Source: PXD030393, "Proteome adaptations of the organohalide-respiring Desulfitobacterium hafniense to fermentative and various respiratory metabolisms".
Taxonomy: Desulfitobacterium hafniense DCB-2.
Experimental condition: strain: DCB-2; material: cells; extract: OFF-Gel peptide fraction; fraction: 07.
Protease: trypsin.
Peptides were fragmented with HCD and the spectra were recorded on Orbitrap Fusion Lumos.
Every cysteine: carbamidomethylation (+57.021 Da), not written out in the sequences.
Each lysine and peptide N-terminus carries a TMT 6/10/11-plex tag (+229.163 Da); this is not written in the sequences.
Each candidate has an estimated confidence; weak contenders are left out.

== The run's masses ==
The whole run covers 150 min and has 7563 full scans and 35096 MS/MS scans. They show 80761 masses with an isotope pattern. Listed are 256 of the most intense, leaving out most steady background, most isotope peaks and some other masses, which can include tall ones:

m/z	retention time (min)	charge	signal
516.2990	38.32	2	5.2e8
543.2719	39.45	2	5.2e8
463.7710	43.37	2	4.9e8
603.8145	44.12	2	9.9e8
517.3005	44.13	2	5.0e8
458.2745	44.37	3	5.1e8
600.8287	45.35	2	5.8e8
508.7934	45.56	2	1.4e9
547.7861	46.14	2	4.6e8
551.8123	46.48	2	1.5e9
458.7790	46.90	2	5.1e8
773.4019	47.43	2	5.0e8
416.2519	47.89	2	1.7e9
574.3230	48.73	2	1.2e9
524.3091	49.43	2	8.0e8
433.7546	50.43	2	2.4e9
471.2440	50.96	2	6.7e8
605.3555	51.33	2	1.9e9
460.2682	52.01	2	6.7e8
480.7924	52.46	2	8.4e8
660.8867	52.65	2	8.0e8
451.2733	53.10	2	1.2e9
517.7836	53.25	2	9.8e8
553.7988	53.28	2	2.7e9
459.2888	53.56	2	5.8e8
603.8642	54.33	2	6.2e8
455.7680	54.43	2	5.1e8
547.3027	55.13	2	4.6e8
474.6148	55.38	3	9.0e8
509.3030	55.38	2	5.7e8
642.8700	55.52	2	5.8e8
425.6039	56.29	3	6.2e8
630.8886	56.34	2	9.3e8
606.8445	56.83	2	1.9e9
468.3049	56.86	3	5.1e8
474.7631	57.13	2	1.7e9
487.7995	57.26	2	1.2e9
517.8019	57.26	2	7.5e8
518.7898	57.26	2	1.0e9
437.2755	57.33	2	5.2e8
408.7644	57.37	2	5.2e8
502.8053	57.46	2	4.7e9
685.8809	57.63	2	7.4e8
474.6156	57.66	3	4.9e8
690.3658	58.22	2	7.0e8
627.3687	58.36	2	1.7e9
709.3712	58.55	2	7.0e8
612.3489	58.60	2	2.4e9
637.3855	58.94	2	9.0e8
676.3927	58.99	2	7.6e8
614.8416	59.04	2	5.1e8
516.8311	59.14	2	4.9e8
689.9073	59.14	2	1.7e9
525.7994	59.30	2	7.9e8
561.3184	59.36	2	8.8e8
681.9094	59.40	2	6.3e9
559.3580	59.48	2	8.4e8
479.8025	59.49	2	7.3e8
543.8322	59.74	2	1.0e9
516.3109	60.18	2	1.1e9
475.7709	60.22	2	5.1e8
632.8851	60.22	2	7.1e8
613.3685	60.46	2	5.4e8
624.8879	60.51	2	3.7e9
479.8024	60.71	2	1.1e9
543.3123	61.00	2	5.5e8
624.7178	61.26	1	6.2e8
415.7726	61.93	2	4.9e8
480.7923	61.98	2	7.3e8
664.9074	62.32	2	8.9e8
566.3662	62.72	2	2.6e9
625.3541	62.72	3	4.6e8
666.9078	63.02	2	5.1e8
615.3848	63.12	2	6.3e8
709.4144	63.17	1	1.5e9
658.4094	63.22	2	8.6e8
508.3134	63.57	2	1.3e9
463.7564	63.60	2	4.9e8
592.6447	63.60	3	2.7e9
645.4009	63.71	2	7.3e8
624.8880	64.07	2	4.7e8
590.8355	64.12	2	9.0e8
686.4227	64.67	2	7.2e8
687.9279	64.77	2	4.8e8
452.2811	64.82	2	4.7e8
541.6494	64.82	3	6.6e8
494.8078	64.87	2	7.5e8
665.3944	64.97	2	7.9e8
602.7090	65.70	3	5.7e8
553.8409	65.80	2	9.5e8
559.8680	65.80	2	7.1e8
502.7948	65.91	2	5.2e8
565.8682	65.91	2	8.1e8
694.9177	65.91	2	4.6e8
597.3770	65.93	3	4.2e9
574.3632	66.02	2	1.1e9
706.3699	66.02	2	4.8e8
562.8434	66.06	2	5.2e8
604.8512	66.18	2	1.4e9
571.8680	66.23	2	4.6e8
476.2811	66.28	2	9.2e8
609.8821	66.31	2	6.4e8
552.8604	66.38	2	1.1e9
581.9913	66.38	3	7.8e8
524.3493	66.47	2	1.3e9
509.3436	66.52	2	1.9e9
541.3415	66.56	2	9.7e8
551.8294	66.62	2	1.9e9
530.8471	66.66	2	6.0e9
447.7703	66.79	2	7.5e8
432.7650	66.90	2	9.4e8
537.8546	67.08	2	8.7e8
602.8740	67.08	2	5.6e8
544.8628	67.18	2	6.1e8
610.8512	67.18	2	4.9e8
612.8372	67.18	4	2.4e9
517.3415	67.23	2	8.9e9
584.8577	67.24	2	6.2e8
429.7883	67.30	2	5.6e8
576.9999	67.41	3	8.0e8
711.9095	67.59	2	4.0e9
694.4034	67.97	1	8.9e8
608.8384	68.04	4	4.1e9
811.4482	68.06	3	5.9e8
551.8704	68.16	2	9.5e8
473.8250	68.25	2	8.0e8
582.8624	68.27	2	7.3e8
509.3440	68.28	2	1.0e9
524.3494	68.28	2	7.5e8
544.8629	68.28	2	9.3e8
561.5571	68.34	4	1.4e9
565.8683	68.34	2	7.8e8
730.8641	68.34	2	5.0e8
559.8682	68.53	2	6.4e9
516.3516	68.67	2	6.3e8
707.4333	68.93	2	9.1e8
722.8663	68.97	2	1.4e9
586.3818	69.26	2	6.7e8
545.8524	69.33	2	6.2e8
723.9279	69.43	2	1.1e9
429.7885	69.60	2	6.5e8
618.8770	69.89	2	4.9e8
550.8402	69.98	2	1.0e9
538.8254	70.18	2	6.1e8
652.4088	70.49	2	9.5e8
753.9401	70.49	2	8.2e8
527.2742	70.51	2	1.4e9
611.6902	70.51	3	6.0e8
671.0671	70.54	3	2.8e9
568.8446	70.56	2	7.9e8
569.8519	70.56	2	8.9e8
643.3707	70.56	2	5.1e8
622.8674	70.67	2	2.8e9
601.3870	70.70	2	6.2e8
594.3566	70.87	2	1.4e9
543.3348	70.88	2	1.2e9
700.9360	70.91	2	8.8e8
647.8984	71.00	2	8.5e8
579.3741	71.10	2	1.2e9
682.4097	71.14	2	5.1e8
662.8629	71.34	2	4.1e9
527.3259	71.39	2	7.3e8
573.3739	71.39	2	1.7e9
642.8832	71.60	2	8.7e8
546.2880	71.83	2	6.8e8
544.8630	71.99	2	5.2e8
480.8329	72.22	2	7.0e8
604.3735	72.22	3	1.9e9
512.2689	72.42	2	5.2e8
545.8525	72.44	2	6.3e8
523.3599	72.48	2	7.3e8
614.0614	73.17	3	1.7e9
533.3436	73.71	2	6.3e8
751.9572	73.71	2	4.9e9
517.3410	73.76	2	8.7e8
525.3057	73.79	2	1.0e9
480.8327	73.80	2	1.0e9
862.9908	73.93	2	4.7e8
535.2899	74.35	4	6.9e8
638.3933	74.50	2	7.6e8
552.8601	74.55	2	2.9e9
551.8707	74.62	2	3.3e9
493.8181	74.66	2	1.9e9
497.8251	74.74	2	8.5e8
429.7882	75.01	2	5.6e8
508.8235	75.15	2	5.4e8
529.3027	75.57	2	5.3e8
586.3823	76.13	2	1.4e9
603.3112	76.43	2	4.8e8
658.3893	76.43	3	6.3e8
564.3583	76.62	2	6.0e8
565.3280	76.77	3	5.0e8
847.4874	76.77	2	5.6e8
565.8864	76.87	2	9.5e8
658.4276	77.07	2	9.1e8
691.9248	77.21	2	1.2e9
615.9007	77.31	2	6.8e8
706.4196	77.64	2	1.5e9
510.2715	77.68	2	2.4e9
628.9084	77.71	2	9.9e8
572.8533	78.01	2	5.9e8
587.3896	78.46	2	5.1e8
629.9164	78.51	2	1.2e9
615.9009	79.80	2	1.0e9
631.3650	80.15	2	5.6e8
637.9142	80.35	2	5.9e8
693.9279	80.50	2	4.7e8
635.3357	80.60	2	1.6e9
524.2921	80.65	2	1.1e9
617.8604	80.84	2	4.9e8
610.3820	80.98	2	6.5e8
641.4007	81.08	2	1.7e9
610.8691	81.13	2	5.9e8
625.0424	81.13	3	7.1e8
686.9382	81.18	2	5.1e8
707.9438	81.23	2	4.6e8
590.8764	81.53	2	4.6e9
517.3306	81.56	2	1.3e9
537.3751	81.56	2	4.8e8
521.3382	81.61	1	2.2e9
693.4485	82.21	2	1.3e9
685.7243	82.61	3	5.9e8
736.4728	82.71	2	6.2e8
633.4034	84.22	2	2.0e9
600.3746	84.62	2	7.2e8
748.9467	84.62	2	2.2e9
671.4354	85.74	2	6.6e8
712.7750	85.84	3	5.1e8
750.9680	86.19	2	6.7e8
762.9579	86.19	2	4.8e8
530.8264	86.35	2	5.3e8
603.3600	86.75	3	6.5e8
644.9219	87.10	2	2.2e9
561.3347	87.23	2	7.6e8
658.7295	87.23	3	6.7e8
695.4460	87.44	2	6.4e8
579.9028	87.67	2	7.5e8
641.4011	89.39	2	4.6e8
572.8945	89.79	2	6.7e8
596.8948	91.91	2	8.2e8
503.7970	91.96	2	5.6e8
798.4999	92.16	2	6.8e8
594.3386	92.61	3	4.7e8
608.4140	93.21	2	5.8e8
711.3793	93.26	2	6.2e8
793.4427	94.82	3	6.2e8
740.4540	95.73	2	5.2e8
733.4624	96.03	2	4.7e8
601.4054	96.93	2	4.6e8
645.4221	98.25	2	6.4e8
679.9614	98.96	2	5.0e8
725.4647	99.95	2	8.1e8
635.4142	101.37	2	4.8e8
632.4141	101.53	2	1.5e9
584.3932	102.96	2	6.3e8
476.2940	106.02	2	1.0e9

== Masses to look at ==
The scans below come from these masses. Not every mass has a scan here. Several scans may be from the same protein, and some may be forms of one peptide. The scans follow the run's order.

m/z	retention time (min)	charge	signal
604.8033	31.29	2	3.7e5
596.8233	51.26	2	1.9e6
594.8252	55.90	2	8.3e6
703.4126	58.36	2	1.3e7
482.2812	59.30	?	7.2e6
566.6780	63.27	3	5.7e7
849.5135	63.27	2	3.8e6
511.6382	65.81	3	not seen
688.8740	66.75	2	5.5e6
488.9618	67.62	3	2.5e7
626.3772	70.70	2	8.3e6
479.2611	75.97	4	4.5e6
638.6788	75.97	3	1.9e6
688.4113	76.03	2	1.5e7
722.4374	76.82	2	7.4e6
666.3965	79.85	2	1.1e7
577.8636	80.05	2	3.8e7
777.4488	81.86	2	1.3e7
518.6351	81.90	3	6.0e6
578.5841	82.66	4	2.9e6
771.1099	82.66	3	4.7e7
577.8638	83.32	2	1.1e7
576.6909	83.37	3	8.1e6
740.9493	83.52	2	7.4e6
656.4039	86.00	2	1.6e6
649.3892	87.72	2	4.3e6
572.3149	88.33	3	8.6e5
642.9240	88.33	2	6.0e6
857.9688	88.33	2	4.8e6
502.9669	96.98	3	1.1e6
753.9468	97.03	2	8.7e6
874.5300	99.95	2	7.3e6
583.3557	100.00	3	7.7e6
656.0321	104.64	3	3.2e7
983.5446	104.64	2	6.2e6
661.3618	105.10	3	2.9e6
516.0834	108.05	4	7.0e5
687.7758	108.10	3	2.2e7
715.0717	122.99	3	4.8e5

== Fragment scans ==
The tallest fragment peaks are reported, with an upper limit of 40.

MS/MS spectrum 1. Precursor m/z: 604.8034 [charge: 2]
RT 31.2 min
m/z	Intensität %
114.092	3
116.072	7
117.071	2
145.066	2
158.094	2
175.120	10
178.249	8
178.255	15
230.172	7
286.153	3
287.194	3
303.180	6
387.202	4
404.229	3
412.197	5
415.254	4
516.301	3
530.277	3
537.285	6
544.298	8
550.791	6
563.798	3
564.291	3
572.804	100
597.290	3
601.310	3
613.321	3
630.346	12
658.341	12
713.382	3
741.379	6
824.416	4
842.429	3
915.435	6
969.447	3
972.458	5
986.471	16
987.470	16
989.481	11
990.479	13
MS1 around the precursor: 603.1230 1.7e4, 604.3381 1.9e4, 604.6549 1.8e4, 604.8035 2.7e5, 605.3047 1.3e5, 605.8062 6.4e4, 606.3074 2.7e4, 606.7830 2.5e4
Likeliest peptide: GQENM(ox)TQR
Confidence: very strong, 99%
Protein: Stage 0 sporulation protein A homolog (Dhaf_3481, B8FQ38)
Explained peaks: 158.09 y1-17 | 175.12 y1 | 230.17 whole tag | 286.15 y2-17 | 287.19 b1 | 303.18 y2 | 387.20 y3-17 | 404.23 y3 | 415.25 b2 | 516.30 a3 | 544.30 b3 | 572.80 precursor-64^2 | 601.31 y5-64 | 630.35 a4 | 658.34 b4 | 741.38 b5-64 | 842.43 b6-64

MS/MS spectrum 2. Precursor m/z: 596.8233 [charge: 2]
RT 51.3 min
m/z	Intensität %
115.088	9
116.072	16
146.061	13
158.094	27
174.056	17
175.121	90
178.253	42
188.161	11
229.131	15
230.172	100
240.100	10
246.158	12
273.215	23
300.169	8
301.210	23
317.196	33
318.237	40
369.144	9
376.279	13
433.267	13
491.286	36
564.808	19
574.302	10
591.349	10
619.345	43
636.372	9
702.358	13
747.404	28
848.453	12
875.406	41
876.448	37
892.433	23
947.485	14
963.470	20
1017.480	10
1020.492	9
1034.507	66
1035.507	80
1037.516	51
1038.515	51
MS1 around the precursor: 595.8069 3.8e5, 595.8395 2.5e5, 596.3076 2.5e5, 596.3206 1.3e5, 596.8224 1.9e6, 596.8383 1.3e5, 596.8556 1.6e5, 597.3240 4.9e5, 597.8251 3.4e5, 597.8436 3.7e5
Likeliest peptide: AW(kyn)QQEAAR
Confidence: strong, 90%
Protein: AAA ATPase central domain protein (Dhaf_2759, B8FWH2)
Explained peaks: 158.09 y1-17 | 175.12 y1 | 229.13 y2-17 | 230.17 whole tag | 246.16 y2 | 273.22 a1 | 300.17 y3-17 | 301.21 b1 | 317.20 y3 | 491.29 b2 | 574.30 y5 | 591.35 a3 | 619.35 b3 | 702.36 y6 | 747.40 b4 | 848.45 a5 | 875.41 y7-17 | 876.45 b5 | 892.43 y7 | 947.49 b6

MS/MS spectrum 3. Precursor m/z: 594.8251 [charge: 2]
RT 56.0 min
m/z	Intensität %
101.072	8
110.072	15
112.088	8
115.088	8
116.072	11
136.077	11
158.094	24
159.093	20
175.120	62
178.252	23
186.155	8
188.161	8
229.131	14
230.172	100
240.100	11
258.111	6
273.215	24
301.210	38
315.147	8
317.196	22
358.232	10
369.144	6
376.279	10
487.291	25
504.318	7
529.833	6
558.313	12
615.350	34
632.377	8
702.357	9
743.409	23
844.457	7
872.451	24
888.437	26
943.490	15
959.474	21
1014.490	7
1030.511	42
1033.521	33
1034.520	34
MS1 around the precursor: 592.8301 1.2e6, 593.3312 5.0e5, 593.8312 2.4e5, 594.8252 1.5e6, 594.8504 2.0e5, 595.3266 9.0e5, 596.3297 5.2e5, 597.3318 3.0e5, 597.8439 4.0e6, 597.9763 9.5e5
Against scan 2, this peptide measures about 4.00 Da lighter. Shared peaks include that scan's b1, y1, y3 and y6. Shifted by that mass: scan 2's b2 to 487.29, b3 to 615.35, b4 to 743.41, b5 to 872.45, b6 to 943.49.
Likeliest peptide: AWQQEAAR
Confidence: very strong, 99%
Protein: AAA ATPase central domain protein (Dhaf_2759, B8FWH2)
Explained peaks: 101.07 imm Q | 112.09 imm R-17 | 158.09 y1-17 | 159.09 imm W | 175.12 y1 | 229.13 y2-17 | 230.17 whole tag | 240.10 internal QE-18 | 258.11 internal QE | 273.22 a1 | 301.21 b1 | 315.15 internal WQ | 317.20 y3 | 487.29 b2 | 615.35 b3 | 702.36 y6 | 743.41 b4 | 844.46 a5 | 872.45 b5 | 888.44 y7 | 943.49 b6

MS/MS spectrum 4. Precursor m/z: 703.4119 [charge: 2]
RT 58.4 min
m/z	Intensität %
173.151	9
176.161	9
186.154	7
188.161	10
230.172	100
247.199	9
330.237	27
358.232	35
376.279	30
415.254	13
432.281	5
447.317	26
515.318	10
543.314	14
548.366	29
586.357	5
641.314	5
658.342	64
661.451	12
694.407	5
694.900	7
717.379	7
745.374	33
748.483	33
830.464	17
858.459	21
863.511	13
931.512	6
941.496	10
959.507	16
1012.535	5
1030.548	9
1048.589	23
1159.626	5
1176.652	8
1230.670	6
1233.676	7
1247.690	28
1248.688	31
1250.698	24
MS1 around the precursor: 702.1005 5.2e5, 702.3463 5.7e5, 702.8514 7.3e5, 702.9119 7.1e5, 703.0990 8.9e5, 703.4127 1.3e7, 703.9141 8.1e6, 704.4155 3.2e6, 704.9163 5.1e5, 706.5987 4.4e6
Likeliest peptide: QGQDSLTAK
Confidence: very strong, 99%
Protein: TRAP dicarboxylate transporter-DctP subunit (Dhaf_1241, B8G183)
Explained peaks: 230.17 whole tag | 330.24 a1 | 358.23 b1 | 376.28 y1 | 415.25 b2 | 447.32 y2 | 515.32 a3 | 543.31 b3 | 548.37 y3 | 641.31 b4-17 | 658.34 b4 | 661.45 y4 | 694.41 precursor-18^2 | 694.90 precursor-17^2 | 717.38 a5 | 745.37 b5 | 748.48 y5 | 830.46 a6 | 858.46 b6 | 863.51 y6 | 931.51 a7 | 941.50 b7-18 | 959.51 b7 | 1012.54 b8-18 | 1030.55 b8 | 1048.59 y8

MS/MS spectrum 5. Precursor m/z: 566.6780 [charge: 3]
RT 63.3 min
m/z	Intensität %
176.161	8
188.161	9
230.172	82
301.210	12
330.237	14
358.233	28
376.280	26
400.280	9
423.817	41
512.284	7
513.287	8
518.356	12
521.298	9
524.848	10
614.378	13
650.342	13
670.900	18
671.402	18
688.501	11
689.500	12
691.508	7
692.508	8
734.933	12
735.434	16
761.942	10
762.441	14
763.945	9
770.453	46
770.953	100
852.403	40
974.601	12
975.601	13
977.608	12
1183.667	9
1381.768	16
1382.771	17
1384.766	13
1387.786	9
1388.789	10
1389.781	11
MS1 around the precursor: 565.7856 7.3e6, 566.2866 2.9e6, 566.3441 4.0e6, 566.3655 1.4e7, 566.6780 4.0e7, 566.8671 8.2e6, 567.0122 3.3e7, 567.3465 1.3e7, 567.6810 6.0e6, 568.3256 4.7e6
Likeliest peptide: QYESDLKK
Confidence: very strong, 99%
Protein: Putative signal transduction protein with CBS domains (Dhaf_1032, B8FZL8)
Explained peaks: 230.17 whole tag | 330.24 a1 | 358.23 b1 | 376.28 y1 | 423.82 y3^2 | 521.30 b2 | 524.85 y5^2 | 650.34 b3 | 670.90 y7^2 | 671.40 y7^2 M+1 | 852.40 b5

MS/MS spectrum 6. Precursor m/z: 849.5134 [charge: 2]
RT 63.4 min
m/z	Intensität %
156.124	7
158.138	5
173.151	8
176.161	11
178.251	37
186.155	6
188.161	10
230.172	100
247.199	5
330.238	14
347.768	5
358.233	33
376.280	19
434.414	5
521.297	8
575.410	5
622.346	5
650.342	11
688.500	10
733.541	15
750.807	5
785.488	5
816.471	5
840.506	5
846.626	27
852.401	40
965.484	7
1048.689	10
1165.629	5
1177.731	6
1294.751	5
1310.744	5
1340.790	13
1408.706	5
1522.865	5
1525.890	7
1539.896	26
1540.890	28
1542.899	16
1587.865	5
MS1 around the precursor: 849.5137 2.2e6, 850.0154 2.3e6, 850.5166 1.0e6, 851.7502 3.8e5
Same neutral mass as scan 5, at another charge and at about the same time. Recurring here: that scan's b1, b2, b3, b5 and y1.
Likeliest peptide: QYESDLKK
Confidence: very strong, 99%
Protein: Putative signal transduction protein with CBS domains (Dhaf_1032, B8FZL8)
Explained peaks: 230.17 whole tag | 330.24 a1 | 358.23 b1 | 376.28 y1 | 521.30 b2 | 622.35 a3 | 650.34 b3 | 733.54 y2 | 840.51 precursor-18^2 | 846.63 y3 | 852.40 b5 | 965.48 b6 | 1048.69 y5 | 1177.73 y6 | 1340.79 y7

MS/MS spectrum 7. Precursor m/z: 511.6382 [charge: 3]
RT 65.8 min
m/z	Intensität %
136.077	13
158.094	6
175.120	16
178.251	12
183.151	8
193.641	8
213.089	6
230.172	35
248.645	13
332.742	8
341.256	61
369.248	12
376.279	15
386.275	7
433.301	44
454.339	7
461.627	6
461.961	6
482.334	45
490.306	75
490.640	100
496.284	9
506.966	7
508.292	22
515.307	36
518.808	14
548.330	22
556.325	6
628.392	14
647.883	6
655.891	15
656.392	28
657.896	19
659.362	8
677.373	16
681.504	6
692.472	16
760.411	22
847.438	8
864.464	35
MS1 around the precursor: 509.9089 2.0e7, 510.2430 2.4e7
Likeliest peptide: RLPIM(ox)EN(deam)GK
Confidence: strong, 95%
Protein: Putative signal transduction protein with CBS domains (Dhaf_1032, B8FZL8)
Explained peaks: 193.64 b1^2 | 230.17 whole tag | 376.28 y1 | 386.28 b1 | 433.30 y2 | 482.33 b2-17 | 490.31 precursor-64^3 | 490.64 precursor-64^3 M+1 | 548.33 y3 | 659.36 y4-18 | 677.37 y4 | 692.47 b4-17 | 760.41 y5-64

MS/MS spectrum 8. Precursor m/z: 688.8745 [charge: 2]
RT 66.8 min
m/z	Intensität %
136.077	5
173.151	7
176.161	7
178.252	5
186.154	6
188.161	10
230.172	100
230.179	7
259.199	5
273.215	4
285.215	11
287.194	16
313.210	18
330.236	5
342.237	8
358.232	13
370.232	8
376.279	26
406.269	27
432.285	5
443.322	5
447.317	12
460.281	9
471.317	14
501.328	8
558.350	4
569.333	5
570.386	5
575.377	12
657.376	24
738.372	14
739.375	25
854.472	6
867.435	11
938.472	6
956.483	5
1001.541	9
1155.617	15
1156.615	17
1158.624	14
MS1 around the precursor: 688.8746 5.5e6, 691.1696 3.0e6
Likeliest peptide: M(ox)FYDQAK
Confidence: weak, 45%
Protein: GTPase Obg (obg, B8FUR9), if the peptide is right
Explained peaks: 136.08 imm Y | 230.17 whole tag | 376.28 y1 | 447.32 y2 | 558.35 y3-17 | 575.38 y3

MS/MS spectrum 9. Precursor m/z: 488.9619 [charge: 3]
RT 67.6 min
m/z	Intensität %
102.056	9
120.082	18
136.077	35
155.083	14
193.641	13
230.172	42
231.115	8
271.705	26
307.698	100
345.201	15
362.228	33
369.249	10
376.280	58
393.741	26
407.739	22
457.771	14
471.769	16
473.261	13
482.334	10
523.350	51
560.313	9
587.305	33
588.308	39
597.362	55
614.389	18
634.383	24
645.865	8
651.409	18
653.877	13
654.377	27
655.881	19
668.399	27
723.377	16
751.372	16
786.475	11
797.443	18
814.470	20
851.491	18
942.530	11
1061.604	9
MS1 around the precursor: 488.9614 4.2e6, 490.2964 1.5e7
Likeliest peptide: RLDAEQFK
Confidence: very strong, 99%
Protein: TRAP dicarboxylate transporter-DctP subunit (Dhaf_1241, B8G183)
Explained peaks: 102.06 imm E | 120.08 imm F | 193.64 b1^2 | 230.17 whole tag | 307.70 b3^2 | 376.28 y1 | 407.74 b5^2 | 471.77 b6^2 | 482.33 b2-17 | 523.35 y2 | 597.36 b3-17 | 614.39 b3 | 634.38 y3-17 | 651.41 y3 | 668.40 b4-17 | 786.48 a5 | 797.44 b5-17 | 814.47 b5 | 851.49 y5 | 942.53 b6 | 1061.60 y7-18

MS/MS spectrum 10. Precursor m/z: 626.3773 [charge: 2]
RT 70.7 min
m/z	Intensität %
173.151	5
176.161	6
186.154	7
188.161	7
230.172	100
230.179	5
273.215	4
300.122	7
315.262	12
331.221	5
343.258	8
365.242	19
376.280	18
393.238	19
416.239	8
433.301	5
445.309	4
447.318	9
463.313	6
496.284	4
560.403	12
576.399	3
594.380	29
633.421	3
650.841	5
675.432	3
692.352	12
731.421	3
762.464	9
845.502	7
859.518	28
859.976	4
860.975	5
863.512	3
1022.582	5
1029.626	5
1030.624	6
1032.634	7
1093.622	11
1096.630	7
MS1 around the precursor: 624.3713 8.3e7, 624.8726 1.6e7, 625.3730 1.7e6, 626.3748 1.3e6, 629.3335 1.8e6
Likeliest peptide: YPSDLAK
Confidence: very strong, 99%
Protein: AAA ATPase central domain protein (Dhaf_2759, B8FWH2)
Explained peaks: 230.17 whole tag | 300.12 internal PSD | 365.24 a1 | 376.28 y1 | 393.24 b1 | 447.32 y2 | 560.40 y3 | 675.43 y4 | 692.35 b4 | 762.46 y5 | 859.52 y6

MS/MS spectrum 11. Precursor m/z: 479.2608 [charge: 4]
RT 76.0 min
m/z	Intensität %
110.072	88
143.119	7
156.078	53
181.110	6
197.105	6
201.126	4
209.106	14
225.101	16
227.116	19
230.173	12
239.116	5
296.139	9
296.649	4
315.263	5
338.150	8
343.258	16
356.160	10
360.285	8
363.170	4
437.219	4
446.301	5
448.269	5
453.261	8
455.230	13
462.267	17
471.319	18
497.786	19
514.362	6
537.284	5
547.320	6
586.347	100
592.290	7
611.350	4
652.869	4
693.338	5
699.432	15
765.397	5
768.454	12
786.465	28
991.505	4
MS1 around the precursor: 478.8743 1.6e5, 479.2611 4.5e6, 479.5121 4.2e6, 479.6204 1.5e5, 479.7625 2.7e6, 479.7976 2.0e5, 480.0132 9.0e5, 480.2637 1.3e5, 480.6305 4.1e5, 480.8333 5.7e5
Likeliest peptide: LQDISHAVQTHVEAH
Confidence: very strong, 99%
Protein: Methionine aminopeptidase (map, B8G1Y8)
Explained peaks: 110.07 imm H | 156.08 y1 | 197.11 internal SH-28 | 201.13 internal IS | 209.11 y2-18 | 225.10 internal SH | 227.12 y2 | 230.17 whole tag | 239.12 internal TH | 296.14 internal SHA | 296.65 y5^2 | 315.26 a1 | 338.15 y3-18 | 343.26 b1 | 356.16 y3 | 437.22 y4-18 | 453.26 b6-18^2 | 455.23 y4 | 462.27 b6^2 | 471.32 b2 | 497.79 b7^2 | 547.32 b8^2 | 586.35 b3 | 592.29 y5 | 611.35 b9^2 | 652.87 b10-18^2 | 693.34 y6 | 699.43 b4 | 768.45 b5-18 | 786.47 b5 | 991.51 y9

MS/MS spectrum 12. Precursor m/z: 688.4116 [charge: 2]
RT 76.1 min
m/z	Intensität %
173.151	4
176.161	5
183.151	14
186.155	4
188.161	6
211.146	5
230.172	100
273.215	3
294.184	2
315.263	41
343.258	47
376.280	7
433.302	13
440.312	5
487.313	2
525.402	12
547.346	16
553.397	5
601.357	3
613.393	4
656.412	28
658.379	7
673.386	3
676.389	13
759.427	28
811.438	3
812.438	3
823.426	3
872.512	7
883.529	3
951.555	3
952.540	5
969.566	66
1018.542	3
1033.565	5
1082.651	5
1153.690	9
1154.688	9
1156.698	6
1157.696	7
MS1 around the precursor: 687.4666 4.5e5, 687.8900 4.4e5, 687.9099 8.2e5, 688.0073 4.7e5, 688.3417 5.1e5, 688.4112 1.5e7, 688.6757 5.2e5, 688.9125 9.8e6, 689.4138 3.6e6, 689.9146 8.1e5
Likeliest peptide: LPIM(ox)ENGK
Confidence: very strong, 99%
Protein: Putative signal transduction protein with CBS domains (Dhaf_1032, B8FZL8)
Explained peaks: 230.17 whole tag | 315.26 a1 | 343.26 b1 | 376.28 y1 | 433.30 y2 | 440.31 b2 | 525.40 a3 | 547.35 y3 | 553.40 b3 | 656.41 precursor-64^2 | 658.38 y4-18 | 676.39 y4 | 759.43 y5-64 | 823.43 y5 | 872.51 y6-64 | 969.57 y7-64 | 1033.57 y7

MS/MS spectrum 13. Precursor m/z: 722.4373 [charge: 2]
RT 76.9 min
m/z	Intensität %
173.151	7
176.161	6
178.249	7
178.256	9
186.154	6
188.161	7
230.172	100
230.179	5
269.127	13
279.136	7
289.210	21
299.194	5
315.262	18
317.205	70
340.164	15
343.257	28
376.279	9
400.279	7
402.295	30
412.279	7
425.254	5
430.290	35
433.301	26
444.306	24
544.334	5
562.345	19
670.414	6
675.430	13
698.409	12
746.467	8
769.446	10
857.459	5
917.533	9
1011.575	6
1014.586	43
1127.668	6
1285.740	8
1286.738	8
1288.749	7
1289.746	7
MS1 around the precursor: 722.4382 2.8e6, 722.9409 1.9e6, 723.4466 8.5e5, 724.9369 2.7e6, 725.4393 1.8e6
Likeliest peptide: SLPGNALEGK
Confidence: very strong, 99%
Protein: Extracellular solute-binding protein family 1 (Dhaf_4723, B8FYW6)
Explained peaks: 230.17 whole tag | 269.13 internal PGN | 289.21 a1 | 317.21 b1 | 340.16 internal PGNA | 376.28 y1 | 402.30 a2 | 412.28 b2-18 | 430.29 b2 | 433.30 y2 | 544.33 y3-18 | 562.35 y3 | 670.41 a5 | 675.43 y4 | 698.41 b5 | 746.47 y5 | 769.45 b6 | 917.53 y7 | 1011.58 b8 | 1014.59 y8 | 1127.67 y9

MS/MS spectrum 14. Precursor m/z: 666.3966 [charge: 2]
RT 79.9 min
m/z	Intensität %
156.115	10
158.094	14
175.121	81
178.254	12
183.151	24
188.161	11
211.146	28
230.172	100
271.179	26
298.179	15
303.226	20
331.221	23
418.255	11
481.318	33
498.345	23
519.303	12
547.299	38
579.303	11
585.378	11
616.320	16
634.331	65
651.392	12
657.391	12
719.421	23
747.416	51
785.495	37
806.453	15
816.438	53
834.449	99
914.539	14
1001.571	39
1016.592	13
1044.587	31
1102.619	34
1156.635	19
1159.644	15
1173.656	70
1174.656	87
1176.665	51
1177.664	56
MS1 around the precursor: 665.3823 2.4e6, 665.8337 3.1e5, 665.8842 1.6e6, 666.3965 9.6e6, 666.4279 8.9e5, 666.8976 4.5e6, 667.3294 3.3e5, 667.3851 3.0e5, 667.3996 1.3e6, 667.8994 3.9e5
Likeliest peptide: TSESLSPLIR
Confidence: very strong, 99%
Protein: Extracellular solute-binding protein family 1 (Dhaf_4723, B8FYW6)
Explained peaks: 158.09 y1-17 | 175.12 y1 | 183.15 internal PL-28 | 211.15 internal PL | 230.17 whole tag | 271.18 y2-17 | 298.18 internal LSP | 303.23 a1 | 331.22 b1 | 418.26 b2 | 481.32 y4-17 | 498.35 y4 | 519.30 a3 | 547.30 b3 | 585.38 y5 | 616.32 b4-18 | 634.33 b4 | 657.39 precursor-18^2 | 719.42 a5 | 747.42 b5 | 785.50 y7 | 806.45 a6 | 816.44 b6-18 | 834.45 b6 | 914.54 y8 | 1001.57 y9 | 1016.59 a8 | 1044.59 b8

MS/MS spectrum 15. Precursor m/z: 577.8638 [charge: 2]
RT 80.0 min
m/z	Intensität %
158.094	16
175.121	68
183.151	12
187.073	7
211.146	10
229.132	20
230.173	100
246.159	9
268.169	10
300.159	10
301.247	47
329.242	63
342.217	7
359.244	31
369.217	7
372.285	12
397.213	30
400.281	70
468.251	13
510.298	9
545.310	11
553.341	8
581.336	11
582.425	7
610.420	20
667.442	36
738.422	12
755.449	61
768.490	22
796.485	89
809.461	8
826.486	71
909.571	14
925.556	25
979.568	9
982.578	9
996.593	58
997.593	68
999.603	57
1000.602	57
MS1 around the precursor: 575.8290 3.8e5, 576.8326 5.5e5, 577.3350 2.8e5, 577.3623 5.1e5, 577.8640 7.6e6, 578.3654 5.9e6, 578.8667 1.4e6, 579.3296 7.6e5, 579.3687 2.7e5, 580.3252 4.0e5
Likeliest peptide: VAPLGEIAR
Confidence: very strong, 99%
Protein: Protein-glutamate methylesterase/protein-glutamine glutaminase (cheB, Q24T61)
Explained peaks: 158.09 y1-17 | 175.12 y1 | 183.15 internal PL-28 | 187.07 internal GE | 211.15 internal PL | 229.13 y2-17 | 230.17 whole tag | 246.16 y2 | 268.17 internal PLG | 300.16 internal LGE | 301.25 a1 | 329.24 b1 | 342.22 y3-17 | 359.24 y3 | 372.29 a2 | 397.21 internal PLGE | 400.28 b2 | 510.30 internal PLGEI | 545.31 y5 | 581.34 internal PLGEIA | 582.43 a4 | 610.42 b4 | 667.44 b5 | 738.42 y7-17 | 755.45 y7 | 768.49 a6 | 796.49 b6 | 809.46 y8-17 | 826.49 y8 | 909.57 b7

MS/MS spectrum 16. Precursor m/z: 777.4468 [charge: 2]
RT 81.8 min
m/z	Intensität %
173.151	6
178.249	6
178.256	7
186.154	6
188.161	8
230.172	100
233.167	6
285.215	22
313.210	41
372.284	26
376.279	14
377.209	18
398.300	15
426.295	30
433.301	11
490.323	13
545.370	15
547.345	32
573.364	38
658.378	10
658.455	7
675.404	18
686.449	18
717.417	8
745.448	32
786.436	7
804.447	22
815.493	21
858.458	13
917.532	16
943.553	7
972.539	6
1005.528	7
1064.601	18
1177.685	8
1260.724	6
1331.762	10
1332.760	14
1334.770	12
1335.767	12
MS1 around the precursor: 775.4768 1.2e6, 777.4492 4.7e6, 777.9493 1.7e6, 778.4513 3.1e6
Likeliest peptide: M(ox)IFLEQGGGK
Confidence: very strong, 99%
Protein: TRAP dicarboxylate transporter-DctP subunit (Dhaf_1241, B8G183)
Explained peaks: 230.17 whole tag | 376.28 y1 | 377.21 b1 | 426.30 b2-64 | 433.30 y2 | 490.32 y3 | 547.35 y4 | 573.36 b3-64 | 658.38 y5-17 | 675.40 y5 | 686.45 b4-64 | 745.45 precursor-64^2 | 786.44 y6-18 | 804.45 y6 | 815.49 b5-64 | 917.53 y7 | 943.55 b6-64 | 1064.60 y8 | 1177.69 y9

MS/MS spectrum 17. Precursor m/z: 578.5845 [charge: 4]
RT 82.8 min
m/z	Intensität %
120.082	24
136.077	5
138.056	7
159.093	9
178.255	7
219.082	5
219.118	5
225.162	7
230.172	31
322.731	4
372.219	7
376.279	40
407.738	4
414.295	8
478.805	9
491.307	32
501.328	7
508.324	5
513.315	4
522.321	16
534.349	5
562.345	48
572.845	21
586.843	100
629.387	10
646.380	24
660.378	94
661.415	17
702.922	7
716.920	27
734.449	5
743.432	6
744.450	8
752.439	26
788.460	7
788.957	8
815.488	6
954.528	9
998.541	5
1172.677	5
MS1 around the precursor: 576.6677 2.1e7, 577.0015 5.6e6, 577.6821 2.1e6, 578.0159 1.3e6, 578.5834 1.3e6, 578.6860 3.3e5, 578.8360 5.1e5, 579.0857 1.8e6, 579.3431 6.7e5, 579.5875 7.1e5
Likeliest peptide: GKPTNSEFIAM(ox)VADK
Confidence: very strong, 99%
Protein: Stage 0 sporulation protein A homolog (Dhaf_3481, B8FQ38)
Explained peaks: 120.08 imm F | 219.08 internal AM(ox) | 230.17 whole tag | 322.73 b2^2 | 376.28 y1 | 478.81 b5^2 | 491.31 y2 | 513.32 b6-18^2 | 522.32 b6^2 | 562.35 y3 | 586.84 b7^2 | 660.38 b8^2 | 661.42 y4 | 716.92 b9^2 | 743.43 b10-18^2 | 744.45 y5-64 | 752.44 b10^2 | 815.49 y6-64 | 1172.68 b7

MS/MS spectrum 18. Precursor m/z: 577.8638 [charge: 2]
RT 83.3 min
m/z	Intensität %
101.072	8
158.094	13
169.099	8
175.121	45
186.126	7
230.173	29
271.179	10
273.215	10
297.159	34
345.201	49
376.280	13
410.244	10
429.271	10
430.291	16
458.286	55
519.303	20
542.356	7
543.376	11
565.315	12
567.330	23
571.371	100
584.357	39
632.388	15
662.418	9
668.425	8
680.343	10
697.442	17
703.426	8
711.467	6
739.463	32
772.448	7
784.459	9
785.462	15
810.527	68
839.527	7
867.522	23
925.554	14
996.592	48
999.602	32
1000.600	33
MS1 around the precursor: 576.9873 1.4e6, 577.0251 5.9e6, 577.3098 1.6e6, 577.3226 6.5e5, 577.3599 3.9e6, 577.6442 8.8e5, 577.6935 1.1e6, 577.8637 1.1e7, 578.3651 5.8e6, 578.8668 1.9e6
Likeliest peptide: DLLPAQIR
Confidence: very strong, 99%
Protein: Hydrogenase expression/formation protein HypD (Dhaf_3634, B8FQW4)
Explained peaks: 101.07 imm Q | 158.09 y1-17 | 169.10 internal PA | 175.12 y1 | 230.17 whole tag | 271.18 y2-17 | 297.16 internal PAQ | 345.20 b1 | 410.24 internal LPAQ | 430.29 a2 | 458.29 b2 | 543.38 a3 | 567.33 y5-17 | 571.37 b3 | 584.36 y5 | 668.43 b4 | 697.44 y6 | 711.47 a5 | 739.46 b5 | 810.53 y7 | 839.53 a6 | 867.52 b6

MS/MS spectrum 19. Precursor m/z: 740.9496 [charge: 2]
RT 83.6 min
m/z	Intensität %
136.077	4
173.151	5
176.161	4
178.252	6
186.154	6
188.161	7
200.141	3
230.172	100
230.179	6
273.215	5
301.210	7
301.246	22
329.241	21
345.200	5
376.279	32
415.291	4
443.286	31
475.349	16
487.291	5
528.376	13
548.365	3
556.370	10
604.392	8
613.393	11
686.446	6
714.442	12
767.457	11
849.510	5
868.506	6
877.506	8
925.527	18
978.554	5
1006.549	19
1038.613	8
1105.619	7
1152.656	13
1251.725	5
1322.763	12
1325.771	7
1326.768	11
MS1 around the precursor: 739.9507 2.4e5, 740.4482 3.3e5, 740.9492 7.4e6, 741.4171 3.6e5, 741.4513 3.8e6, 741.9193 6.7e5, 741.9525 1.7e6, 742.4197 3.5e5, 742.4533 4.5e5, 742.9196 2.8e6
Likeliest peptide: VNLGTYEVK
Confidence: very strong, 99%
Protein: Methionine aminopeptidase (map, B8G1Y8)
Explained peaks: 136.08 imm Y | 230.17 whole tag | 301.25 a1 | 329.24 b1 | 376.28 y1 | 415.29 a2 | 443.29 b2 | 475.35 y2 | 528.38 a3 | 556.37 b3 | 604.39 y3 | 613.39 b4 | 686.45 a5 | 714.44 b5 | 767.46 y4 | 849.51 a6 | 868.51 y5 | 877.51 b6 | 925.53 y6 | 978.55 a7 | 1006.55 b7 | 1038.61 y7 | 1105.62 b8 | 1152.66 y8

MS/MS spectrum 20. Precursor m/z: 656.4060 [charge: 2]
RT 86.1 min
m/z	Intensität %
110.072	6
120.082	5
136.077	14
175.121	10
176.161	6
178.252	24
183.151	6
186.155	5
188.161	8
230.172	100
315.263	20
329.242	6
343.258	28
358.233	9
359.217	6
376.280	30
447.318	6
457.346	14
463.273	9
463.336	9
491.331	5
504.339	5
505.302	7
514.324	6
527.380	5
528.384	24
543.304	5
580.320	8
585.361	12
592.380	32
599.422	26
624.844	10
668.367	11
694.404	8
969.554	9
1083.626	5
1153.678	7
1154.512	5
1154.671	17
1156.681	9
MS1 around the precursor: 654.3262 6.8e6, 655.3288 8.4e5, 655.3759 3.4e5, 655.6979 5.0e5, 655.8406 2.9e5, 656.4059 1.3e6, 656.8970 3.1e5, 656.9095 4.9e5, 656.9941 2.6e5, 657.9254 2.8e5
Likeliest peptide: LSTYLEK
Confidence: strong, 90%
Protein: Cell wall hydrolase/autolysin (Dhaf_2324, B8FTC1)
Explained peaks: 136.08 imm Y | 230.17 whole tag | 315.26 a1 | 343.26 b1 | 376.28 y1 | 694.40 b4 | 969.55 y6

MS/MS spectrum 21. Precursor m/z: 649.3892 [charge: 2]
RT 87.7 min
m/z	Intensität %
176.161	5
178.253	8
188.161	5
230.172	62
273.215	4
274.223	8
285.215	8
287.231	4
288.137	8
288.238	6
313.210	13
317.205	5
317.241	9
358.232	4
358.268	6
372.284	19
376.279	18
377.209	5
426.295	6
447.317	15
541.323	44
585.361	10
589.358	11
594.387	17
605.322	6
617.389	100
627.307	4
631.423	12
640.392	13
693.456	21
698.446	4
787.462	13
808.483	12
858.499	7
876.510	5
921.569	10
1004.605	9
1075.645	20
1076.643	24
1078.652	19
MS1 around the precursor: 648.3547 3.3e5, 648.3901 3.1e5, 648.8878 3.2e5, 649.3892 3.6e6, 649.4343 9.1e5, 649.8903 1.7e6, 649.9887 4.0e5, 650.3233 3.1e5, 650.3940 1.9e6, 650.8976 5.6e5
Likeliest peptide: M(ox)IDVFAK
Confidence: very strong, 99%
Protein: TRAP dicarboxylate transporter-DctP subunit (Dhaf_1241, B8G183)
Explained peaks: 230.17 whole tag | 358.27 y1-18 | 376.28 y1 | 377.21 b1 | 426.30 b2-64 | 447.32 y2 | 541.32 b3-64 | 594.39 y3 | 605.32 b3 | 617.39 precursor-64^2 | 640.39 b4-64 | 693.46 y4 | 787.46 b5-64 | 808.48 y5 | 858.50 b6-64 | 921.57 y6

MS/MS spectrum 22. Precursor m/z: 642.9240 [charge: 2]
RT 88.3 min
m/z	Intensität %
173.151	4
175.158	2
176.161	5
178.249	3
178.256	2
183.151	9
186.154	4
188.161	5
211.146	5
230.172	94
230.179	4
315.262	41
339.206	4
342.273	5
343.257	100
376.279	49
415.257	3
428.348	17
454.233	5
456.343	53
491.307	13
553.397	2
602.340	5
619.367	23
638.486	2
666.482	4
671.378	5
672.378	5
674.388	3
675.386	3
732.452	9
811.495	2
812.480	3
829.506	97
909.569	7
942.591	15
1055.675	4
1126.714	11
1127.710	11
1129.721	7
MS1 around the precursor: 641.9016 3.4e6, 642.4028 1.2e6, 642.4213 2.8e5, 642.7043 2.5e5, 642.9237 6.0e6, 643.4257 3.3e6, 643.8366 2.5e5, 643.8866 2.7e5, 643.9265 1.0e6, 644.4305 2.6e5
Likeliest peptide: LIPIQDK
Confidence: very strong, 99%
Protein: Extracellular solute-binding protein family 1 (Dhaf_4723, B8FYW6)
Explained peaks: 183.15 internal IP-28 | 211.15 internal IP | 230.17 whole tag | 315.26 a1 | 339.21 internal PIQ | 343.26 b1 | 376.28 y1 | 415.26 y5^2 | 428.35 a2 | 454.23 internal PIQD | 456.34 b2 | 491.31 y2 | 553.40 b3 | 602.34 y3-17 | 619.37 y3 | 638.49 a4 | 666.48 b4 | 732.45 y4 | 811.50 y5-18 | 812.48 y5-17 | 829.51 y5 | 909.57 b6 | 942.59 y6

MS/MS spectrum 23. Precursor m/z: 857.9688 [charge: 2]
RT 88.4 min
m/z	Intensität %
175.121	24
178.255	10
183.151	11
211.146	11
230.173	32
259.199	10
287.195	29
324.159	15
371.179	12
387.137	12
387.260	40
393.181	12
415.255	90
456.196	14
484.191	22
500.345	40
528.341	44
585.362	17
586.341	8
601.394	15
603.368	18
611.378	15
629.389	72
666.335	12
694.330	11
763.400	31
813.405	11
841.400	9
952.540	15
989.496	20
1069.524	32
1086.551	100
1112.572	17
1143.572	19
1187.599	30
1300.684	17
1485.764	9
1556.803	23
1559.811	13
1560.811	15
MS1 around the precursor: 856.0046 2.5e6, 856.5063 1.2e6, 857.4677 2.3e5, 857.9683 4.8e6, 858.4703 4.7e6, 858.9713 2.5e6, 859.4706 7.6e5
Likeliest peptide: GQITPPECPLFAR
Confidence: very strong, 99%
Protein: Hydrogenase expression/formation protein HypD (Dhaf_3634, B8FQW4)
Explained peaks: 175.12 y1 | 183.15 internal PL-28 | 211.15 internal PL | 230.17 whole tag | 259.20 a1 | 287.20 b1 | 324.16 internal PPE | 371.18 internal CPL | 387.14 internal PEC | 387.26 a2 | 415.26 b2 | 484.19 internal PPEC | 500.35 a3 | 528.34 b3 | 586.34 y5-17 | 601.39 a4 | 603.37 y5 | 611.38 b4-18 | 629.39 b4 | 694.33 internal PPECPL | 763.40 y6 | 952.54 b7 | 989.50 y8 | 1069.52 y9-17 | 1086.55 y9 | 1112.57 b8 | 1187.60 y10 | 1300.68 y11

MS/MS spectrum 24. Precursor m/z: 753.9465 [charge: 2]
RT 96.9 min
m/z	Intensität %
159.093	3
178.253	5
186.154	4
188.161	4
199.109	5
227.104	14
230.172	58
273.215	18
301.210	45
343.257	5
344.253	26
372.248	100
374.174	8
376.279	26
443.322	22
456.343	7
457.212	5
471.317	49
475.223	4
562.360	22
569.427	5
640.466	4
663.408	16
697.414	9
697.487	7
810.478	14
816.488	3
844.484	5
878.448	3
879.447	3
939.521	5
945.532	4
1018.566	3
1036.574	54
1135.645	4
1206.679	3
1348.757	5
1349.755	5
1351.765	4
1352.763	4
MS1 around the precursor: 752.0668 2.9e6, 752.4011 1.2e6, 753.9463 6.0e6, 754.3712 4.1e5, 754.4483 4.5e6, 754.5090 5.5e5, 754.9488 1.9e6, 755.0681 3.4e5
Likeliest peptide: AAVPEFTWK
Confidence: very strong, 99%
Protein: TRAP dicarboxylate transporter-DctP subunit (Dhaf_1241, B8G183)
Explained peaks: 159.09 imm W | 199.11 internal PE-28 | 227.10 internal PE | 230.17 whole tag | 273.22 a1 | 301.21 b1 | 344.25 a2 | 372.25 b2 | 374.17 internal PEF | 376.28 y1 | 443.32 a3 | 471.32 b3 | 475.22 internal PEFT | 562.36 y2 | 663.41 y3 | 697.41 b5 | 810.48 y4 | 816.49 a6 | 844.48 b6 | 939.52 y5 | 945.53 b7 | 1018.57 y6-18 | 1036.57 y6 | 1135.65 y7 | 1206.68 y8

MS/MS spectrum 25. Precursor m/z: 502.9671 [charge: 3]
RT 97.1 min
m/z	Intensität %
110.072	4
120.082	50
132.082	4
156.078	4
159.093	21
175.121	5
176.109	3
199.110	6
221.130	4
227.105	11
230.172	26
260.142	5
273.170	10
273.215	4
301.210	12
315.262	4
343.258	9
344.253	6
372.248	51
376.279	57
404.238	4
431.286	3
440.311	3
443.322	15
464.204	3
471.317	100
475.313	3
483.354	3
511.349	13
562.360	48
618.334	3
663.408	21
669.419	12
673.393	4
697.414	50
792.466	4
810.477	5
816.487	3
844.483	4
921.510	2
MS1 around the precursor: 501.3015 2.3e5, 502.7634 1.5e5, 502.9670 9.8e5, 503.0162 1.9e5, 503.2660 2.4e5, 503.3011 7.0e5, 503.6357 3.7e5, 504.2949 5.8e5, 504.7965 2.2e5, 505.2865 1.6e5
Same neutral mass as scan 24, in a different charge state and at about the same time. Recurring here: scan 24's b2, b3, b5, b6, y1, y2, y3 and y4.
Likeliest peptide: AAVPEFTWK
Confidence: very strong, 99%
Protein: TRAP dicarboxylate transporter-DctP subunit (Dhaf_1241, B8G183)
Explained peaks: 120.08 imm F | 159.09 imm W | 199.11 internal PE-28 | 227.11 internal PE | 230.17 whole tag | 273.17 y2-17^2 | 273.22 a1 | 301.21 b1 | 344.25 a2 | 372.25 b2 | 376.28 y1 | 443.32 a3 | 471.32 b3 | 562.36 y2 | 663.41 y3 | 669.42 a5 | 697.41 b5 | 792.47 y4-18 | 810.48 y4 | 816.49 a6 | 844.48 b6 | 921.51 y5-18

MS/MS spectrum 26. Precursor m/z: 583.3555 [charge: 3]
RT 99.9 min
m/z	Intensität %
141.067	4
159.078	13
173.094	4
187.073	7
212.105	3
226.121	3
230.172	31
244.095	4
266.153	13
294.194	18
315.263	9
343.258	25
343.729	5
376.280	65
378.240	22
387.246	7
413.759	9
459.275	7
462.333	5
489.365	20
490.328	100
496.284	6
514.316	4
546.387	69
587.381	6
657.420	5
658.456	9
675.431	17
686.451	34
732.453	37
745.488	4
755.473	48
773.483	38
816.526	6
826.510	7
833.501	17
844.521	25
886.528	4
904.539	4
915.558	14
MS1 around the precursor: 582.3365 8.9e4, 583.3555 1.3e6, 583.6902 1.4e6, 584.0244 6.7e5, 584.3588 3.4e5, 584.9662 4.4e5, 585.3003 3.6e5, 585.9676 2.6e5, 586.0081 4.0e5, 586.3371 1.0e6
Likeliest peptide: IFPVSAATGEGLK
Confidence: very strong, 99%
Protein: GTPase Obg (obg, B8FUR9)
Explained peaks: 141.07 internal SA-18 | 159.08 internal SA | 173.09 internal AT | 187.07 internal GE | 230.17 whole tag | 244.10 internal GEG | 315.26 a1 | 343.26 b1 | 376.28 y1 | 462.33 a2 | 489.37 y2 | 490.33 b2 | 546.39 y3 | 587.38 b3 | 657.42 y4-18 | 658.46 a4 | 675.43 y4 | 686.45 b4 | 732.45 y5 | 745.49 a5 | 755.47 b5-18 | 773.48 b5 | 816.53 a6 | 826.51 b6-18 | 833.50 y6 | 844.52 b6 | 886.53 y7-18 | 904.54 y7 | 915.56 b7

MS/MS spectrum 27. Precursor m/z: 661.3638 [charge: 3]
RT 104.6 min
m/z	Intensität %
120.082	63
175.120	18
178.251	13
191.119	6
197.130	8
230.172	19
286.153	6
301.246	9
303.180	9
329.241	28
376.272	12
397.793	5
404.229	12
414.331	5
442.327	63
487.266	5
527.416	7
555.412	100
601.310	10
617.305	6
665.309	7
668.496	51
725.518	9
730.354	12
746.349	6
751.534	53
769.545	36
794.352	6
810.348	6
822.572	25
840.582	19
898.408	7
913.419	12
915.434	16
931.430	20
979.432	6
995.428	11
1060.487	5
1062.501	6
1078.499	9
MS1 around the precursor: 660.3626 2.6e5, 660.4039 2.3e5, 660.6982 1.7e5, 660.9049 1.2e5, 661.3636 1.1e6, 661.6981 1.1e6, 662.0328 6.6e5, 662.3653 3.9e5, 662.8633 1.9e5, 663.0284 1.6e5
Relative to scan 1, the neutral mass is about 773.48 Da heavier. Recurring here: scan 1's y1, y2 and y3.
Likeliest peptide: VIILTAFGQENM(diox)TQR
Confidence: strong, 85%
Protein: Stage 0 sporulation protein A homolog (Dhaf_3481, B8FQ38)
Explained peaks: 120.08 imm F | 175.12 y1 | 230.17 whole tag | 286.15 y2-17 | 301.25 a1 | 303.18 y2 | 329.24 b1 | 404.23 y3 | 414.33 a2 | 442.33 b2 | 527.42 a3 | 555.41 b3 | 668.50 b4 | 751.53 b5-18 | 769.55 b5 | 810.35 y6 | 822.57 b6-18 | 840.58 b6 | 995.43 y8

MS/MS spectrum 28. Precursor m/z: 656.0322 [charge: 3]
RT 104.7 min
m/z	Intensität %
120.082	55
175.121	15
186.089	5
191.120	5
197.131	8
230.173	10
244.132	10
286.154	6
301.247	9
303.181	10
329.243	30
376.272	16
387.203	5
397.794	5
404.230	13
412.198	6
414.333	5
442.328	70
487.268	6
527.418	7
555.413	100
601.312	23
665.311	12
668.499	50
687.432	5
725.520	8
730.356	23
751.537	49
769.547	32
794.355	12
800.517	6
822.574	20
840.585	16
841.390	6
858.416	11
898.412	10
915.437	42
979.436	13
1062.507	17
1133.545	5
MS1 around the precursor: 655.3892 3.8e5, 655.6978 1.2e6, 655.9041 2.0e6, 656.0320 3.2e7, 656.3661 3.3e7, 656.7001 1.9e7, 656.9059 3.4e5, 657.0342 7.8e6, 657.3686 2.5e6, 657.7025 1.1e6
Against scan 1, this peptide measures about 757.48 Da heavier. Shared peaks include that scan's y1, y2 and y3.
Likeliest peptide: VIILTAFGQENM(ox)TQR
Confidence: very strong, 99%
Protein: Stage 0 sporulation protein A homolog (Dhaf_3481, B8FQ38)
Explained peaks: 120.08 imm F | 175.12 y1 | 186.09 internal GQ | 230.17 whole tag | 286.15 y2-17 | 301.25 a1 | 303.18 y2 | 329.24 b1 | 387.20 y3-17 | 404.23 y3 | 414.33 a2 | 442.33 b2 | 487.27 y4-64 | 527.42 a3 | 555.41 b3 | 601.31 y5-64 | 665.31 y5 | 668.50 b4 | 730.36 y6-64 | 751.54 b5-18 | 769.55 b5 | 794.36 y6 | 822.57 b6-18 | 840.59 b6 | 858.42 y7-64 | 915.44 y8-64 | 979.44 y8 | 1062.51 y9-64 | 1133.55 y10-64

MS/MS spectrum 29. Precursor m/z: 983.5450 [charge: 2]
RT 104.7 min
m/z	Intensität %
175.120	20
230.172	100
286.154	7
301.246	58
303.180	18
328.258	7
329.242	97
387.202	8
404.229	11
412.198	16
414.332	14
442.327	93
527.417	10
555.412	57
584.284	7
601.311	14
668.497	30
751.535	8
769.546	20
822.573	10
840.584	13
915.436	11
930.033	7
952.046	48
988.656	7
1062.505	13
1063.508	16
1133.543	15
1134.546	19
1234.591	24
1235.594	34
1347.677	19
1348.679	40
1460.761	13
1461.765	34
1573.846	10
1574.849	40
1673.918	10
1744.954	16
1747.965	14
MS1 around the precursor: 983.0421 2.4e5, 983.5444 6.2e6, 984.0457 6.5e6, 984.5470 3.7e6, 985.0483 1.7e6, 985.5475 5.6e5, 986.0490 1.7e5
The same neutral mass as scan 28, in a different charge state and at about the same time. The peaks in common include scan 28's b2, b3, b4, b5, b6, y1, y2 and y3.
Likeliest peptide: VIILTAFGQENM(ox)TQR
Confidence: very strong, 99%
Protein: Stage 0 sporulation protein A homolog (Dhaf_3481, B8FQ38)
Explained peaks: 175.12 y1 | 230.17 whole tag | 286.15 y2-17 | 301.25 a1 | 303.18 y2 | 329.24 b1 | 387.20 y3-17 | 404.23 y3 | 414.33 a2 | 442.33 b2 | 527.42 a3 | 555.41 b3 | 601.31 y5-64 | 668.50 b4 | 751.54 b5-18 | 769.55 b5 | 822.57 b6-18 | 840.58 b6 | 915.44 y8-64 | 1062.51 y9-64 | 1063.51 y9-64 M+1 | 1133.54 y10-64 | 1134.55 y10-64 M+1 | 1234.59 y11-64 | 1235.59 y11-64 M+1 | 1347.68 y12-64 | 1460.76 y13-64 | 1573.85 y14-64

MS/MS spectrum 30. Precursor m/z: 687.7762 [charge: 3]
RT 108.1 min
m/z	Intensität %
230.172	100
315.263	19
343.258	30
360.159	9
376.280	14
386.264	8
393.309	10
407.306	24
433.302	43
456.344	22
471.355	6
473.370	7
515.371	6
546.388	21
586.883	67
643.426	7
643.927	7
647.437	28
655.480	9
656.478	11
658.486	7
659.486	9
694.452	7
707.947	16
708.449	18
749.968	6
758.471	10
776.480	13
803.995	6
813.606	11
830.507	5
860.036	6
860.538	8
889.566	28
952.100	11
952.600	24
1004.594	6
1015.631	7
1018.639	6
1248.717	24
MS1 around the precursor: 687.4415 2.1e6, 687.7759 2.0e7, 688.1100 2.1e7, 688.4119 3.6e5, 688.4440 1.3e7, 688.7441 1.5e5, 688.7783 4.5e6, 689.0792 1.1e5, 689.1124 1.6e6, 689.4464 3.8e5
Likeliest peptide: ILKPFDLETLGK
Confidence: very strong, 99%
Protein: Stage 0 sporulation protein A homolog (Dhaf_3481, B8FQ38)
Explained peaks: 230.17 whole tag | 315.26 a1 | 343.26 b1 | 360.16 internal PFD | 376.28 y1 | 407.31 b3^2 | 433.30 y2 | 456.34 b2 | 471.36 internal LK | 546.39 y3 | 586.88 b6^2 | 643.43 b7^2 | 643.93 b7^2 M+1 | 647.44 y4 | 707.95 b8^2 | 708.45 b8^2 M+1 | 758.47 b9^2 | 776.48 y5 | 813.61 b3 | 860.04 y11^2 | 860.54 y11^2 M+1 | 889.57 y6 | 1004.59 y7 | 1248.72 y9

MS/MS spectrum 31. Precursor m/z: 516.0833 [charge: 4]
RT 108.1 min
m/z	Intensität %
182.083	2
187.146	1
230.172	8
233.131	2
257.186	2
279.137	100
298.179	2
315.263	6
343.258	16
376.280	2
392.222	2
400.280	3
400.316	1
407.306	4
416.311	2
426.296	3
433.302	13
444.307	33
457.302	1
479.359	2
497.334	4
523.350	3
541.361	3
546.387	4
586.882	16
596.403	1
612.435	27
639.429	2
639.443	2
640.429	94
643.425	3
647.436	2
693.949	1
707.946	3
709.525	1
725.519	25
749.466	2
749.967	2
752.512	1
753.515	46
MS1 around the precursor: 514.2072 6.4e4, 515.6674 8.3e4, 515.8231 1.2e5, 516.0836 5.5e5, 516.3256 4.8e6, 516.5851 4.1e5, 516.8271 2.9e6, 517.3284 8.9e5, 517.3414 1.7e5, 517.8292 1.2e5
The same neutral mass as scan 30, at another charge and at about the same time. Recurring here: scan 30's b3^2, b6^2, b7^2, b8^2, y1, y2, y3 and y4.
Likeliest peptide: ILKPFDLETLGK
Confidence: very strong, 99%
Protein: Stage 0 sporulation protein A homolog (Dhaf_3481, B8FQ38)
Explained peaks: 230.17 whole tag | 315.26 a1 | 343.26 b1 | 376.28 y1 | 407.31 b3^2 | 433.30 y2 | 546.39 y3 | 586.88 b6^2 | 643.43 b7^2 | 647.44 y4 | 707.95 b8^2 | 749.47 b9-18^2 | 749.97 b9-18^2 M+1

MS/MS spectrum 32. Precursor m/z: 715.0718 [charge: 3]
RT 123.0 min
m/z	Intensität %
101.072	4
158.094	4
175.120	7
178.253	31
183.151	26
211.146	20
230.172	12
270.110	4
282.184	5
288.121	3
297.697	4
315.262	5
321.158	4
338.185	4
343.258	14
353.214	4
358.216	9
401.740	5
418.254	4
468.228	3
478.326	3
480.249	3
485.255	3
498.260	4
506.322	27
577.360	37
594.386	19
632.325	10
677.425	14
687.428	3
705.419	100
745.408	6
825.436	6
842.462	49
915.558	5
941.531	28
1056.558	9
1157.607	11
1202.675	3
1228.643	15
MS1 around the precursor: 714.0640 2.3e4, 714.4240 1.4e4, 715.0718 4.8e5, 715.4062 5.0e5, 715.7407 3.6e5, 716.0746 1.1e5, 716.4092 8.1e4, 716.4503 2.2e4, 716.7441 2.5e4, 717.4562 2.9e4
Likeliest peptide: LYAQPLATDVPLFFYR
Confidence: very strong, 99%
Protein: Extracellular solute-binding protein family 1 (Dhaf_4723, B8FYW6)
Explained peaks: 101.07 imm Q | 158.09 y1-17 | 175.12 y1 | 183.15 internal PL-28 | 211.15 internal PL | 230.17 whole tag | 270.11 internal ATD-18 | 282.18 internal PLA | 288.12 internal ATD | 315.26 a1 | 321.16 y2-17 | 338.19 y2 | 343.26 b1 | 358.22 internal PLF | 468.23 y3-17 | 478.33 a2 | 485.26 y3 | 498.26 internal PLATD | 506.32 b2 | 577.36 b3 | 632.33 y4 | 677.43 a4 | 705.42 b4 | 745.41 y5 | 825.44 y6-17 | 842.46 y6 | 915.56 b6 | 941.53 y7 | 1056.56 y8 | 1157.61 y9 | 1202.68 b9 | 1228.64 y10

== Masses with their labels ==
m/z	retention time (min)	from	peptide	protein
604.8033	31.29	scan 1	GQENM(ox)TQR	Stage 0 sporulation protein A homolog (B8FQ38)
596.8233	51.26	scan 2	AW(kyn)QQEAAR	AAA ATPase central domain protein (B8FWH2)
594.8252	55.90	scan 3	AWQQEAAR	AAA ATPase central domain protein (B8FWH2)
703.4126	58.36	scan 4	QGQDSLTAK	TRAP dicarboxylate transporter-DctP subunit (B8G183)
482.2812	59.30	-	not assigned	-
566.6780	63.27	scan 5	QYESDLKK	Putative signal transduction protein with CBS domains (B8FZL8)
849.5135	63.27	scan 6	QYESDLKK	Putative signal transduction protein with CBS domains (B8FZL8)
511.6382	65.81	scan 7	RLPIM(ox)EN(deam)GK	Putative signal transduction protein with CBS domains (B8FZL8)
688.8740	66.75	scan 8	M(ox)FYDQAK (only a guess)	obg, if the peptide is right
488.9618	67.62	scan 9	RLDAEQFK	TRAP dicarboxylate transporter-DctP subunit (B8G183)
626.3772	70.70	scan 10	YPSDLAK	AAA ATPase central domain protein (B8FWH2)
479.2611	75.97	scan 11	LQDISHAVQTHVEAH	map
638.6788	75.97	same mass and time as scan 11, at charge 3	LQDISHAVQTHVEAH	map
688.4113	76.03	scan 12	LPIM(ox)ENGK	Putative signal transduction protein with CBS domains (B8FZL8)
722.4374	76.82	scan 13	SLPGNALEGK	Extracellular solute-binding protein family 1 (B8FYW6)
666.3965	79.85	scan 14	TSESLSPLIR	Extracellular solute-binding protein family 1 (B8FYW6)
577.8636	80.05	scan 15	VAPLGEIAR	cheB
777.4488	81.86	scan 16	M(ox)IFLEQGGGK	TRAP dicarboxylate transporter-DctP subunit (B8G183)
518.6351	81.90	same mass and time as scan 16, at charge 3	M(ox)IFLEQGGGK	TRAP dicarboxylate transporter-DctP subunit (B8G183)
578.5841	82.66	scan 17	GKPTNSEFIAM(ox)VADK	Stage 0 sporulation protein A homolog (B8FQ38)
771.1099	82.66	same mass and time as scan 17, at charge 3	GKPTNSEFIAM(ox)VADK	Stage 0 sporulation protein A homolog (B8FQ38)
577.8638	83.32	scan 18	DLLPAQIR	Hydrogenase expression/formation protein HypD (B8FQW4)
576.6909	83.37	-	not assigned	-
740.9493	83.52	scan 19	VNLGTYEVK	map
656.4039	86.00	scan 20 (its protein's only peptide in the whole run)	LSTYLEK	Cell wall hydrolase/autolysin (B8FTC1) (rests on one peptide)
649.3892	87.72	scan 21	M(ox)IDVFAK	TRAP dicarboxylate transporter-DctP subunit (B8G183)
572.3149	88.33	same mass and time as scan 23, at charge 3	GQITPPECPLFAR	Hydrogenase expression/formation protein HypD (B8FQW4)
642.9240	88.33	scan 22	LIPIQDK	Extracellular solute-binding protein family 1 (B8FYW6)
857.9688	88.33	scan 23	GQITPPECPLFAR	Hydrogenase expression/formation protein HypD (B8FQW4)
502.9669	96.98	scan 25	AAVPEFTWK	TRAP dicarboxylate transporter-DctP subunit (B8G183)
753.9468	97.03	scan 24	AAVPEFTWK	TRAP dicarboxylate transporter-DctP subunit (B8G183)
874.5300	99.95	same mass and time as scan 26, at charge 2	IFPVSAATGEGLK	obg
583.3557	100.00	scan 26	IFPVSAATGEGLK	obg
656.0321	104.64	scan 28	VIILTAFGQENM(ox)TQR	Stage 0 sporulation protein A homolog (B8FQ38)
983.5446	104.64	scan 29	VIILTAFGQENM(ox)TQR	Stage 0 sporulation protein A homolog (B8FQ38)
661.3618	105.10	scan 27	VIILTAFGQENM(diox)TQR	Stage 0 sporulation protein A homolog (B8FQ38)
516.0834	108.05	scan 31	ILKPFDLETLGK	Stage 0 sporulation protein A homolog (B8FQ38)
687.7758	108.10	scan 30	ILKPFDLETLGK	Stage 0 sporulation protein A homolog (B8FQ38)
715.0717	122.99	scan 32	LYAQPLATDVPLFFYR	Extracellular solute-binding protein family 1 (B8FYW6)

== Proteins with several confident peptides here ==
- Scans 1, 17, 27, 28, 29, 30 and 31: 4 peptides of Stage 0 sporulation protein A homolog (Dhaf_3481, B8FQ38). These scans cover residues 81-95, 105-116 and 251-265 of its 272 residues.
- Scans 2, 3 and 10: 2 peptides of AAA ATPase central domain protein (Dhaf_2759, B8FWH2). These scans cover residues 268-274 and 281-288 of its 292 residues.
- Scans 4, 9, 16, 21, 24 and 25: 5 peptides of TRAP dicarboxylate transporter-DctP subunit (Dhaf_1241, B8G183). These scans cover residues 38-46, 134-143, 280-286, 308-315 and 332-340 of its 385 residues.
- Scans 5, 6, 7 and 12: 3 peptides of Putative signal transduction protein with CBS domains (Dhaf_1032, B8FZL8). These scans cover residues 80-87 and 124-132 of its 149 residues.
- Scans 11 and 19: 2 peptides of Methionine aminopeptidase (map, B8G1Y8). These scans cover residues 143-157 and 204-212 of its 248 residues.
- Scans 13, 14, 22 and 32: 4 peptides of Extracellular solute-binding protein family 1 (Dhaf_4723, B8FYW6). These scans cover residues 141-156, 290-299 and 350-366 of its 395 residues.
- Scans 18 and 23: 2 peptides of Hydrogenase expression/formation protein HypD (Dhaf_3634, B8FQW4). These scans cover residues 51-58 and 324-336 of its 367 residues.